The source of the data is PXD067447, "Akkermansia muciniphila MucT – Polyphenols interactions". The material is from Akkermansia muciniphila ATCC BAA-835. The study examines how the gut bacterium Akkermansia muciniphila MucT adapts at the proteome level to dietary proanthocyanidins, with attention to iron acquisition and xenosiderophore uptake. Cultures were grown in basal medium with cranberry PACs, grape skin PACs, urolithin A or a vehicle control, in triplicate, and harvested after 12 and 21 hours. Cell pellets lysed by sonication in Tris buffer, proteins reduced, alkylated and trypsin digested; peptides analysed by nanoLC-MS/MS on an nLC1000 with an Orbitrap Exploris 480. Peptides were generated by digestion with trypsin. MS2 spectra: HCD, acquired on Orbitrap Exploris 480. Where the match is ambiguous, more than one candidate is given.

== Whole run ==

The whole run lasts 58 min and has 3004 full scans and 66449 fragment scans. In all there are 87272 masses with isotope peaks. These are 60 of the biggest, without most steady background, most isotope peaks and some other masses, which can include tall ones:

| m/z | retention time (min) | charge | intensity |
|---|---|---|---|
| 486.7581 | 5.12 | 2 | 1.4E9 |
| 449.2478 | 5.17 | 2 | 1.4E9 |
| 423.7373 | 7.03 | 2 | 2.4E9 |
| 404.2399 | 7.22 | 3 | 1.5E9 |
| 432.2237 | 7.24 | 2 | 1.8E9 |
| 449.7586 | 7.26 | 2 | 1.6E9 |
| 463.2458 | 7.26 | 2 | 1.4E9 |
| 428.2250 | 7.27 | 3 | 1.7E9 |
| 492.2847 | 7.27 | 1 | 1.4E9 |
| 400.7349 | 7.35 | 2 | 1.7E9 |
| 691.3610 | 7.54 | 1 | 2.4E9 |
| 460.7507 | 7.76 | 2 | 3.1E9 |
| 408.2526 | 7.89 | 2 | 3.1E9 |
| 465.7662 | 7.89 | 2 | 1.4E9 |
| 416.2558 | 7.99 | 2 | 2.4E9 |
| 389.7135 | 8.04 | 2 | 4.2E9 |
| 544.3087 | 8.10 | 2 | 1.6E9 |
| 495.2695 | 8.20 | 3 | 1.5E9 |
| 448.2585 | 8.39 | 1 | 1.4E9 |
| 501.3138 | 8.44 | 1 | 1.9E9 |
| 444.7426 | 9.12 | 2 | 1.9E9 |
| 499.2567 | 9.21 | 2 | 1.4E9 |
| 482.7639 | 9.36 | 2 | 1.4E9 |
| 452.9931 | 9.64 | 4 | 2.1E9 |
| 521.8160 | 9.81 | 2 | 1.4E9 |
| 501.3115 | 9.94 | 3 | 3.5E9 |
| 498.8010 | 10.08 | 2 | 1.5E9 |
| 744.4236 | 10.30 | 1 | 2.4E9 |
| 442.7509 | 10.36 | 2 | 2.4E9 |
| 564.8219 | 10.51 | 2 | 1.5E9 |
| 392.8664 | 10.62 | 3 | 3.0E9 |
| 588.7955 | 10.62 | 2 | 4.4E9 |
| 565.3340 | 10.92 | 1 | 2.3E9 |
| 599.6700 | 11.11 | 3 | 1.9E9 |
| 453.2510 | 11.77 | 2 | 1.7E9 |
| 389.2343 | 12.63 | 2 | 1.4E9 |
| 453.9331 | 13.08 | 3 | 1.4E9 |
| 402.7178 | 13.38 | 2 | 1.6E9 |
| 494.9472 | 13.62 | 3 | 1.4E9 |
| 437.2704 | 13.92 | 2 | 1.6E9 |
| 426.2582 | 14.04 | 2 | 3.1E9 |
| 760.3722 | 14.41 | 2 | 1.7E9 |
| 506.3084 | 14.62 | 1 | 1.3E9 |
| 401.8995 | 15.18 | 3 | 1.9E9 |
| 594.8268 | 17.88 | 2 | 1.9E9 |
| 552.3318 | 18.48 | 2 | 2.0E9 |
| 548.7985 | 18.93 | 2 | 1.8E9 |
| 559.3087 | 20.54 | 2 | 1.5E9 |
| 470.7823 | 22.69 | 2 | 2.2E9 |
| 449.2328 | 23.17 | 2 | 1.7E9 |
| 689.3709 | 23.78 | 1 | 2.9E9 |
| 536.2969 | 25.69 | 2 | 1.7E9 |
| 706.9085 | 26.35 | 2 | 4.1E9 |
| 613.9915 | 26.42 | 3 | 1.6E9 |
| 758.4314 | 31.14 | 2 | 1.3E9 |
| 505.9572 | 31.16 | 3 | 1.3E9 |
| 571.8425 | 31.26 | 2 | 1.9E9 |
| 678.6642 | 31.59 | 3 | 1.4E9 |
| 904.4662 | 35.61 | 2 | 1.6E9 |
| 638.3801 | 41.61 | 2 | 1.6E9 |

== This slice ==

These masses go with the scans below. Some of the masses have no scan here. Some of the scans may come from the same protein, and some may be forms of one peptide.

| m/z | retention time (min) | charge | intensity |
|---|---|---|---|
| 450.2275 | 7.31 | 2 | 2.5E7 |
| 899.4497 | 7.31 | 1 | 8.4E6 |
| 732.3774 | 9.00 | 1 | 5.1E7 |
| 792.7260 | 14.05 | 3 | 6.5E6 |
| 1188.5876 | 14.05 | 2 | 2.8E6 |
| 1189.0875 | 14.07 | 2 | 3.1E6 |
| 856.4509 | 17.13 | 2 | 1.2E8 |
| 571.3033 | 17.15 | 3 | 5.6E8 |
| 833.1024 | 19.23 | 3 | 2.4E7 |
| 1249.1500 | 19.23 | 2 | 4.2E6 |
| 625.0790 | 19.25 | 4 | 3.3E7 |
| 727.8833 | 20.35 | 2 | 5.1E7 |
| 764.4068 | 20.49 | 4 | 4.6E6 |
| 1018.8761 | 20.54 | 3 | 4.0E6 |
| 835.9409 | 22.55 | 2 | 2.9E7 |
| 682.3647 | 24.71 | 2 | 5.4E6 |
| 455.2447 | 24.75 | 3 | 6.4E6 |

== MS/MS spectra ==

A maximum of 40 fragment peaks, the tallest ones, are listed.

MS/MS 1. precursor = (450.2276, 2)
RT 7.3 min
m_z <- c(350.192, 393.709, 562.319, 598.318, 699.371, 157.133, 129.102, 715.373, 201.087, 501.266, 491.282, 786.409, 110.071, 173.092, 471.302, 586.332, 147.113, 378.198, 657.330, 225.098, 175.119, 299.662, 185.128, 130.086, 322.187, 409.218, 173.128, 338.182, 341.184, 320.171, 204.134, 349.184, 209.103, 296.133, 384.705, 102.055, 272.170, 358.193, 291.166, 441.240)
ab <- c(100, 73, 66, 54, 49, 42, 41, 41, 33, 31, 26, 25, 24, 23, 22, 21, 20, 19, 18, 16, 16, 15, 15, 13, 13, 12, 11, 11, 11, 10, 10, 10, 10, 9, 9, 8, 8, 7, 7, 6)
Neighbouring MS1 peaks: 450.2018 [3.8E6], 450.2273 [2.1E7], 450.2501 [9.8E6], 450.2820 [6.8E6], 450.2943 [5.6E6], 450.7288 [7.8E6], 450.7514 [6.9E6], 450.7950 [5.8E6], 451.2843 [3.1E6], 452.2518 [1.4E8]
Suggested sequence: AETPPEQK (very strong)
Source protein: PDZ domain-containing protein (Amuc_2107, B2UPN8)
Assignments: imm E 102.055; y1-H2O 129.102; y1-NH3 130.086; y1 147.113; a2 173.092; b2 201.087; y5(2+) 299.662; y6-H2O(2+) 341.184; y4 501.266; y5 598.318; y6 699.371
Likely co-fragmented peptide: ISHAISSGK, 2+, precursor 450.25. Ions: y2 204.134; y3 291.166; b3 338.182; y4 378.198; b4 409.218; y5 491.282; y6 562.319; y8 786.409

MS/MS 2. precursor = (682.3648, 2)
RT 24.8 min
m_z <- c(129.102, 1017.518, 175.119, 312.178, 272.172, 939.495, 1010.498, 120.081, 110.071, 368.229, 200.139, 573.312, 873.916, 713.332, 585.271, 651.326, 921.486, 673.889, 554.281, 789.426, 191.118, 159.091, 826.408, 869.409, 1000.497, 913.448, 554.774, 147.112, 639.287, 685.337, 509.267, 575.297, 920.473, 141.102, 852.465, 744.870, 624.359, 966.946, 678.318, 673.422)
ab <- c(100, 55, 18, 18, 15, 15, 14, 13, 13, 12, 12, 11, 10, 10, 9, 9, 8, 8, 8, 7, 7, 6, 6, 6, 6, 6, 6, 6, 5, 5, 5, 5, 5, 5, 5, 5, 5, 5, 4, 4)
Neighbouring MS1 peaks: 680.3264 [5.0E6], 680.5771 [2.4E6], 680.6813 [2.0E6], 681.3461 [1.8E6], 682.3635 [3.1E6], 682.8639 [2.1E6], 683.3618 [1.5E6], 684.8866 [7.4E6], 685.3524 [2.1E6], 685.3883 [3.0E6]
Suggested sequence: FAKPMTLNQWK (very strong)
Source protein: PDZ domain-containing protein (Amuc_2107, B2UPN8)
Assignments: imm F 120.081; y1-H2O 129.102; y1 147.112; imm W 159.091; a2 191.118; y8(2+) 509.267; y9(2+) 573.312; b5 575.297; internal-PMTLNQ 685.337; b7 789.426; y7 920.473; y8-NH3 1000.497; y8 1017.518
Likely co-fragmented peptide: KPPMGILDSPPSLQASDHR, 3+, precursor 682.69. Ions: y1 175.119; y2 312.178; y5 585.271; y6 713.332; b8 852.465; y8 913.448; b9 939.495; y9 1010.498

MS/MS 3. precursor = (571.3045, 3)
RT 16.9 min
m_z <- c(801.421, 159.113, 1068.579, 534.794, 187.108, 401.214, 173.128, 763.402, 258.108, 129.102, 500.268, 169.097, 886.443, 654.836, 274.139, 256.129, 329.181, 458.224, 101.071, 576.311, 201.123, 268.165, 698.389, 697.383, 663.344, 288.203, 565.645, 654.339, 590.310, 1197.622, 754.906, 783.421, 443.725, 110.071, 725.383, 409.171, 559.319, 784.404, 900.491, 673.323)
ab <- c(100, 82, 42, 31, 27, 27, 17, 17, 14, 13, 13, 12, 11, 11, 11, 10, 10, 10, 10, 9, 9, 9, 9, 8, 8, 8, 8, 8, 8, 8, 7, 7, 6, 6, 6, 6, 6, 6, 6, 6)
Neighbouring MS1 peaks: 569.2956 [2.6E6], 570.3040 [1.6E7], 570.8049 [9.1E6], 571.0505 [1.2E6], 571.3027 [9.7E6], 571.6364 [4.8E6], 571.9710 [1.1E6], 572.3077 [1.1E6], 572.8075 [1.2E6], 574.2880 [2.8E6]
Suggested sequence: SVSLQEPAVPQSGREK (very strong)
Source protein: PDZ domain-containing protein (Amuc_2107, B2UPN8)
Assignments: imm Q 101.071; y1-H2O 129.102; a2 159.113; b2-H2O 169.097; internal-SL-CO 173.128; b2 187.108; internal-SL 201.123; b3-H2O 256.129; internal-QE 258.108; internal-PAV 268.165; b3 274.139; internal-SLQ 329.181; y7(2+) 401.214; internal-SLQE 458.224; y10(2+) 534.794; y5 576.311; y11-H2O(2+) 590.310; y12-H2O(2+) 654.339; y12-NH3(2+) 654.836; y12(2+) 663.344; y14(2+) 763.402; y7 801.421; y8 900.491; y10 1068.579; y11 1197.622

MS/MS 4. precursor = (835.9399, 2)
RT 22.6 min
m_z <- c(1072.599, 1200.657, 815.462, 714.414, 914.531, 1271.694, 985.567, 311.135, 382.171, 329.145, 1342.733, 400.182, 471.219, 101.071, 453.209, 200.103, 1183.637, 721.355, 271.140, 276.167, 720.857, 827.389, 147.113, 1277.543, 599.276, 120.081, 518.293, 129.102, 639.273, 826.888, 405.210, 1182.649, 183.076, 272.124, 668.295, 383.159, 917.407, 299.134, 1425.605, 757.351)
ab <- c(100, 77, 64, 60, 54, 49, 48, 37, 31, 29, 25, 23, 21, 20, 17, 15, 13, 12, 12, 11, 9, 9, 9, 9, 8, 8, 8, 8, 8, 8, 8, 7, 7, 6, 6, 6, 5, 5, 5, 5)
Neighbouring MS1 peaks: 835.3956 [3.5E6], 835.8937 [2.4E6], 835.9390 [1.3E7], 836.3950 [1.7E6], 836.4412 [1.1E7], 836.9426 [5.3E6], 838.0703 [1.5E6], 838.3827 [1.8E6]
Suggested sequence: EAQAAQSAVTPVLETR (very strong)
Source protein: PDZ domain-containing protein (Amuc_2107, B2UPN8)
Assignments: imm Q 101.071; b2-H2O 183.076; internal-AQ 200.103; internal-AQA 271.140; y2 276.167; b3-H2O 311.135; b3 329.145; b4-H2O 382.171; b4-NH3 383.159; b4 400.182; y3 405.210; b5-H2O 453.209; b5 471.219; y4 518.293; b6 599.276; b7-H2O 668.295; y6 714.414; b8 757.351; y7 815.462; y8 914.531; y9 985.567; y10 1072.599; y11-H2O 1182.649; y11-NH3 1183.637; y11 1200.657; y12 1271.694; y13 1342.733

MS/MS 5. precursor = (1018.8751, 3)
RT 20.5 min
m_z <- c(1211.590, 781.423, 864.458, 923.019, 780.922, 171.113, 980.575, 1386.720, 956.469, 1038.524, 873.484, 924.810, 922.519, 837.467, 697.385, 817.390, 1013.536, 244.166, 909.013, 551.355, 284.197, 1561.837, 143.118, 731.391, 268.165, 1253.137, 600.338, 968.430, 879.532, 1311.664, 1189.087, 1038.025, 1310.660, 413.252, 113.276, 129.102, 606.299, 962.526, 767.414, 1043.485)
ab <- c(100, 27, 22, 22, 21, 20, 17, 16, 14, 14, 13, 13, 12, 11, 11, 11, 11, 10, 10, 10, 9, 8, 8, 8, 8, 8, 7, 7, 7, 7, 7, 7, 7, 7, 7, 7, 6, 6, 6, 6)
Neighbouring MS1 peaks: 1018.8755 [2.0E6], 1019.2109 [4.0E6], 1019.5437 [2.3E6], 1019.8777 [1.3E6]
Suggested sequence: AVLPAVKAETPPEQKNAVPASPSGDVEQPK (strong)
Source protein: PDZ domain-containing protein (Amuc_2107, B2UPN8)
Assignments: y1-H2O 129.102; a2 143.118; b2 171.113; y2 244.166; internal-PAV 268.165; b3 284.197; internal-KNAV 413.252; b6 551.355; y5 600.338; y12(2+) 606.299; b16(2+) 837.467; b9 879.532; b18(2+) 922.519; b18(2+) iso1 923.019; y9 956.469; b19-NH3(2+) 962.526; b10 980.575; y20(2+) 1038.025; y20(2+) iso1 1038.524; y12 1211.590; y13 1310.660; y13 iso1 1311.664

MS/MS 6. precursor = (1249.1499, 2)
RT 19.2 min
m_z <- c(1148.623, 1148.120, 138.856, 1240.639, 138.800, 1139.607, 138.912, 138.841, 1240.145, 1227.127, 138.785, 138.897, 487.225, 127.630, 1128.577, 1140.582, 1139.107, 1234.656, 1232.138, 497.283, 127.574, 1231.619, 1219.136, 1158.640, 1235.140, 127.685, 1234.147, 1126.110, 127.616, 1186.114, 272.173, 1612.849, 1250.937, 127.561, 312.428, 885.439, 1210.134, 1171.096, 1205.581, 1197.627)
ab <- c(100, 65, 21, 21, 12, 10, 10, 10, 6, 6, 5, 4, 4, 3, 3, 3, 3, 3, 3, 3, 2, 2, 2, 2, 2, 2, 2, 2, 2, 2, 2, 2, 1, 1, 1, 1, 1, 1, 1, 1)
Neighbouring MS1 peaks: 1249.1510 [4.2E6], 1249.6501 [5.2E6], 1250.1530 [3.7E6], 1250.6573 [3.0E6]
Suggested sequence: SDQRPLSTPGTGAAPVHAGSLPQPR (strong)
Source protein: PDZ domain-containing protein (Amuc_2107, B2UPN8)
Assignments: y2 272.173; b4 487.225; y4 497.283; b8 885.439; y23-H2O(2+) 1139.107; y23-NH3(2+) 1139.607; b11 1140.582; y23(2+) 1148.120; y23(2+) iso1 1148.623; y11 1158.640; p-H2O(2+) 1240.145; p-NH3(2+) 1240.639; y17 1612.849

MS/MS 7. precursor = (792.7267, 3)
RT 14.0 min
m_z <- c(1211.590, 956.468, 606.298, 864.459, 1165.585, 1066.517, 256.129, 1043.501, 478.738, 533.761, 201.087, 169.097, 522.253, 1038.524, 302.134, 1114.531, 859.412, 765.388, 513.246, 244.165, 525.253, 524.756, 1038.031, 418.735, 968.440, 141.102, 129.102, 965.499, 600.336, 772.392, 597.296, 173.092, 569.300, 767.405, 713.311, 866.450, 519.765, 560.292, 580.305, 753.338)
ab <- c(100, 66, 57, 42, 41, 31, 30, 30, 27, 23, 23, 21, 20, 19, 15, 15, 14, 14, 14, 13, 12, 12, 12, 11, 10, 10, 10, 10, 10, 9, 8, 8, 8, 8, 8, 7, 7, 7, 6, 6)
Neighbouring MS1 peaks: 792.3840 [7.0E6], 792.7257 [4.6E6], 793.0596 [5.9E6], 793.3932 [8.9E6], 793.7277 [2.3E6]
Relative to scan 5, the neutral mass is about 678.45 Da lighter. Shared peaks include scan 5's y2, y5, y9, y12, y12(2+) and y20(2+). Shifted by that mass: that scan's b9 to 201.087 (b2 here), b10 to 302.134 (b3 here).
Suggested sequence: AETPPEQKNAVPASPSGDVEQPK (very strong)
Source protein: PDZ domain-containing protein (Amuc_2107, B2UPN8)
Assignments: y1-H2O 129.102; internal-PA-CO 141.102; internal-PA 169.097; a2 173.092; b2 201.087; y2 244.165; internal-PAS 256.129; b3 302.134; y9(2+) 478.738; y10-H2O(2+) 513.246; y10(2+) 522.253; b10-H2O(2+) 524.756; b10-NH3(2+) 525.253; b10(2+) 533.761; internal-PPEQK 580.305; y12-H2O(2+) 597.296; y5 600.336; y12(2+) 606.298; b7 753.338; y8 859.412; y9 956.468; y20(2+) 1038.031; a10 1038.524; y10 1043.501; b10 1066.517; y11 1114.531; b11 1165.585; y12 1211.590

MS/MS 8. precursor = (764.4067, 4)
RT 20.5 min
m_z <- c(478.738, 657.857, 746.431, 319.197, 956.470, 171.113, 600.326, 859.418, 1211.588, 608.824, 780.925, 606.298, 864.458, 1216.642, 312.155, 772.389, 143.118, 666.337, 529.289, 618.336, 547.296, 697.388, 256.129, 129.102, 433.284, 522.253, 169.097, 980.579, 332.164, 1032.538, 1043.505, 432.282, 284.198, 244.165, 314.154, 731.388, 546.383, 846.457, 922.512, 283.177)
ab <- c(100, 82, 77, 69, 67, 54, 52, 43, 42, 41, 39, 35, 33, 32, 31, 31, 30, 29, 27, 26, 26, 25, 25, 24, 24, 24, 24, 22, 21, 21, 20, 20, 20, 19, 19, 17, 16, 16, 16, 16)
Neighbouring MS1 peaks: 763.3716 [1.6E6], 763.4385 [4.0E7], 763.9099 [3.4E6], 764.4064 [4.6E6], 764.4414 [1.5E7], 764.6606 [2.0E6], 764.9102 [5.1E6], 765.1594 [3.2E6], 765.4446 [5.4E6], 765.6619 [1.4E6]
Same neutral mass as scan 5, at another charge and at about the same time. Shared peaks include that scan's b3, b10, b18(2+), y2, y5, y9, y12 and y12(2+).
Suggested sequence: AVLPAVKAETPPEQKNAVPASPSGDVEQPK (strong)
Source protein: PDZ domain-containing protein (Amuc_2107, B2UPN8)
Assignments: y1-H2O 129.102; a2 143.118; internal-PA 169.097; b2 171.113; y2 244.165; internal-PAS 256.129; b3 284.198; y9(2+) 478.738; y10(2+) 522.253; y5 600.326; y12(2+) 606.298; y7 772.389; y8 859.418; b17-NH3(2+) 864.458; b18(2+) 922.512; y9 956.470; b10 980.579; y10 1043.505; y12 1211.588

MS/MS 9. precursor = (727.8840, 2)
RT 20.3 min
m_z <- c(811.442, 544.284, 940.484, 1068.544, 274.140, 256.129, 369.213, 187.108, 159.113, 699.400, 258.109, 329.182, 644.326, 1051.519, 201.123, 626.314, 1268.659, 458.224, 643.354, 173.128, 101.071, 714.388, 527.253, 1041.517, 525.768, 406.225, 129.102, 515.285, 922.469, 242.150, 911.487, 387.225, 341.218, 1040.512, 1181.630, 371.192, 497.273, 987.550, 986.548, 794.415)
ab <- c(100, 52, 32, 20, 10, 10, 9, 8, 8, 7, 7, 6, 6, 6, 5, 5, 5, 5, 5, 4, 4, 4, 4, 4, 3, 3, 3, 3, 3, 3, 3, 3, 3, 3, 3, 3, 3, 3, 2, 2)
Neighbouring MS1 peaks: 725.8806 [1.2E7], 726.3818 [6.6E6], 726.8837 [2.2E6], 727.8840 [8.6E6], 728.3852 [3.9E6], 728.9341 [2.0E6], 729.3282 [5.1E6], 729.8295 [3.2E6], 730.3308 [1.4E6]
Against scan 3, the neutral mass is about 257.14 Da lighter. Recurring here: scan 3's b2 and b3. Moved by the same mass, divided by the ion's charge: that scan's y7 to 544.284 (y5 here), y8 to 643.354 (y6 here), y10 to 811.442 (y8 here), y10(2+) to 406.225 (y8(2+) here), y11 to 940.484 (y9 here).
Suggested sequence: SVSLQEPAVPQSGR (very strong)
Source protein: PDZ domain-containing protein (Amuc_2107, B2UPN8)
Assignments: imm Q 101.071; a2 159.113; internal-SL-CO 173.128; b2 187.108; internal-SL 201.123; internal-LQ 242.150; b3-H2O 256.129; internal-QE 258.109; b3 274.140; internal-SLQ 329.182; b4-H2O 369.213; internal-LQE 371.192; b4 387.225; y8(2+) 406.225; internal-SLQE 458.224; b5-H2O 497.273; b5 515.285; y10-H2O(2+) 525.768; y5-NH3 527.253; y5 544.284; b6-H2O 626.314; y6 643.354; b6 644.326; y7 714.388; y8 811.442; b9 911.487; y9-H2O 922.469; y9 940.484; y10-NH3 1051.519; y10 1068.544; y11 1181.630; y12 1268.659

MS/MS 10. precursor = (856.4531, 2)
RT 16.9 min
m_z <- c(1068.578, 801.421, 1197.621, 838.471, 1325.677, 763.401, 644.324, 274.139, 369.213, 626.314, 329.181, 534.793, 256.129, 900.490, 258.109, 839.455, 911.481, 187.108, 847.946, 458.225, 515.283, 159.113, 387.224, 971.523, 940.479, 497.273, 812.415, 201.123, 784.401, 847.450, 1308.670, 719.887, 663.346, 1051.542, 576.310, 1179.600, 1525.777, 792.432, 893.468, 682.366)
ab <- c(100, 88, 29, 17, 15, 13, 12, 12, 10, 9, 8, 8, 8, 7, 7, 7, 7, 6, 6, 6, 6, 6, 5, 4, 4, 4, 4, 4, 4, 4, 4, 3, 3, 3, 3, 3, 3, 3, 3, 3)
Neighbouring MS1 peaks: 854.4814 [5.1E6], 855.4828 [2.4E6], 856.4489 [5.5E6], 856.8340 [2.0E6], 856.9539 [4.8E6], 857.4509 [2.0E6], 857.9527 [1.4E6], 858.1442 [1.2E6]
The same neutral mass as scan 3, in a different charge state and at about the same time. Shared peaks include that scan's y5, y7, y8, y10, y10(2+), y11, y12(2+) and y14(2+).
Suggested sequence: SVSLQEPAVPQSGREK (very strong)
Source protein: PDZ domain-containing protein (Amuc_2107, B2UPN8)
Assignments: a2 159.113; b2 187.108; internal-SL 201.123; b3-H2O 256.129; internal-QE 258.109; b3 274.139; internal-SLQ 329.181; b4-H2O 369.213; b4 387.224; internal-SLQE 458.225; b5-H2O 497.273; b5 515.283; y10(2+) 534.793; y5 576.310; b6-H2O 626.314; b6 644.324; y12(2+) 663.346; y13(2+) 719.887; y14(2+) 763.401; y7-NH3 784.401; y7 801.421; b8 812.415; p-H2O(2+) 847.450; p-NH3(2+) 847.946; b9-H2O 893.468; y8 900.490; b9 911.481; y9 971.523; y10 1068.578; y11-H2O 1179.600; y11 1197.621; y12 1325.677

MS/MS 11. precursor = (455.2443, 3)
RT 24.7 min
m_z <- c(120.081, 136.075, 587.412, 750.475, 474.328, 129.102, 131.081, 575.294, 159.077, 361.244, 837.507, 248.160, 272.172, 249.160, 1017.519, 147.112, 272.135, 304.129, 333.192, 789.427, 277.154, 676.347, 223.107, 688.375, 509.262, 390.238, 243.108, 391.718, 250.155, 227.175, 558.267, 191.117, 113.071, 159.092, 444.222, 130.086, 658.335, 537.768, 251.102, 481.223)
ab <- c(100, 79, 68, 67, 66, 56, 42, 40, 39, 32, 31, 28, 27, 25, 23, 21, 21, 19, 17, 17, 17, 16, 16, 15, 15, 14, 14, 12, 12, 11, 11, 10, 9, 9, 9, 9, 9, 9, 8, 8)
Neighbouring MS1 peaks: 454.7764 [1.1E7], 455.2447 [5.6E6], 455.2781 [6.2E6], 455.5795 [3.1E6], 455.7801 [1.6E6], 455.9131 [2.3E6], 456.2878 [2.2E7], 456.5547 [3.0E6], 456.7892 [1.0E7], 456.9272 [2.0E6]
Same neutral mass as scan 2, in a different charge state and at about the same time. The peaks in common include scan 2's b5, b7, y1, y8 and y8(2+).
Suggested sequence: FAKPMTLNQWK (very strong)
Source protein: PDZ domain-containing protein (Amuc_2107, B2UPN8)
Assignments: imm F 120.081; y1-H2O 129.102; y1-NH3 130.086; y1 147.112; imm W 159.092; a2 191.117; y2 333.192; y3-NH3 444.222; y8(2+) 509.262; b5-NH3 558.267; b5 575.294; b6-H2O 658.335; b6 676.347; y5 688.375; b7 789.427; y8 1017.519
Likely co-fragmented peptide: ASYIILTK, 2+, precursor 454.78. Ions: b2 159.077; y2 248.160; y3 361.244; y4 474.328; y5 587.412; y6 750.475; y7 837.507

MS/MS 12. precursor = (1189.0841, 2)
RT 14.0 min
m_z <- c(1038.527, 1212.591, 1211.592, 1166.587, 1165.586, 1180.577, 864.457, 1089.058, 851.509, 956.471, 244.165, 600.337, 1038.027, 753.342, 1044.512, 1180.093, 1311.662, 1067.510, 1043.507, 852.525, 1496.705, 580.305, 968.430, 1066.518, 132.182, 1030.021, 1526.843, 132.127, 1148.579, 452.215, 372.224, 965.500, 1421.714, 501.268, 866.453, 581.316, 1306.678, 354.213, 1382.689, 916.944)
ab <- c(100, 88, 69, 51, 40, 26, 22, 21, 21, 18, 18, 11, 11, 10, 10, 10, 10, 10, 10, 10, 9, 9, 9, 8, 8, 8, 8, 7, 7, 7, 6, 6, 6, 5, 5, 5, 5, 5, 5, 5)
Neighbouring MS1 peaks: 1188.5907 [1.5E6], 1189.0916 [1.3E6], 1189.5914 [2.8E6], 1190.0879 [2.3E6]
Suggested sequence: not identified

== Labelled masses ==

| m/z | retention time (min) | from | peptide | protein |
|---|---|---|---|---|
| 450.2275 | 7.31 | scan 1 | AETPPEQK | PDZ domain-containing protein (B2UPN8) |
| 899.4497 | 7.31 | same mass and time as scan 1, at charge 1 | AETPPEQK | PDZ domain-containing protein (B2UPN8) |
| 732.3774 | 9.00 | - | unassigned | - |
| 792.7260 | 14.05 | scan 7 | AETPPEQKNAVPASPSGDVEQPK | PDZ domain-containing protein (B2UPN8) |
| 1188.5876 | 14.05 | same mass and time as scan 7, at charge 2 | AETPPEQKNAVPASPSGDVEQPK | PDZ domain-containing protein (B2UPN8) |
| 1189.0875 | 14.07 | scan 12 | unassigned | - |
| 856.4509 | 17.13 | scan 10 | SVSLQEPAVPQSGREK | PDZ domain-containing protein (B2UPN8) |
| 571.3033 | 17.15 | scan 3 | SVSLQEPAVPQSGREK | PDZ domain-containing protein (B2UPN8) |
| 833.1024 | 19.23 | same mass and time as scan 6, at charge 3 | SDQRPLSTPGTGAAPVHAGSLPQPR | PDZ domain-containing protein (B2UPN8) |
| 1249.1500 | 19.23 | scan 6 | SDQRPLSTPGTGAAPVHAGSLPQPR | PDZ domain-containing protein (B2UPN8) |
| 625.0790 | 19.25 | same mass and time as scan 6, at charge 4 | SDQRPLSTPGTGAAPVHAGSLPQPR | PDZ domain-containing protein (B2UPN8) |
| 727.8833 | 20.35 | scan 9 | SVSLQEPAVPQSGR | PDZ domain-containing protein (B2UPN8) |
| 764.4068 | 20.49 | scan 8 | AVLPAVKAETPPEQKNAVPASPSGDVEQPK | PDZ domain-containing protein (B2UPN8) |
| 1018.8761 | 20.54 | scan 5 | AVLPAVKAETPPEQKNAVPASPSGDVEQPK | PDZ domain-containing protein (B2UPN8) |
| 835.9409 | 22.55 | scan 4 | EAQAAQSAVTPVLETR | PDZ domain-containing protein (B2UPN8) |
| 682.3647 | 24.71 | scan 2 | FAKPMTLNQWK | PDZ domain-containing protein (B2UPN8) |
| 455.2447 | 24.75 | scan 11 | FAKPMTLNQWK | PDZ domain-containing protein (B2UPN8) |

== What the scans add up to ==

- Scans 1, 2, 3, 4, 5, 6, 7, 8, 9, 10 and 11: 8 peptides of PDZ domain-containing protein (Amuc_2107, B2UPN8). These scans cover residues 127-151, 184-199, 209-238, 295-310 and 332-342 of its 1458 residues.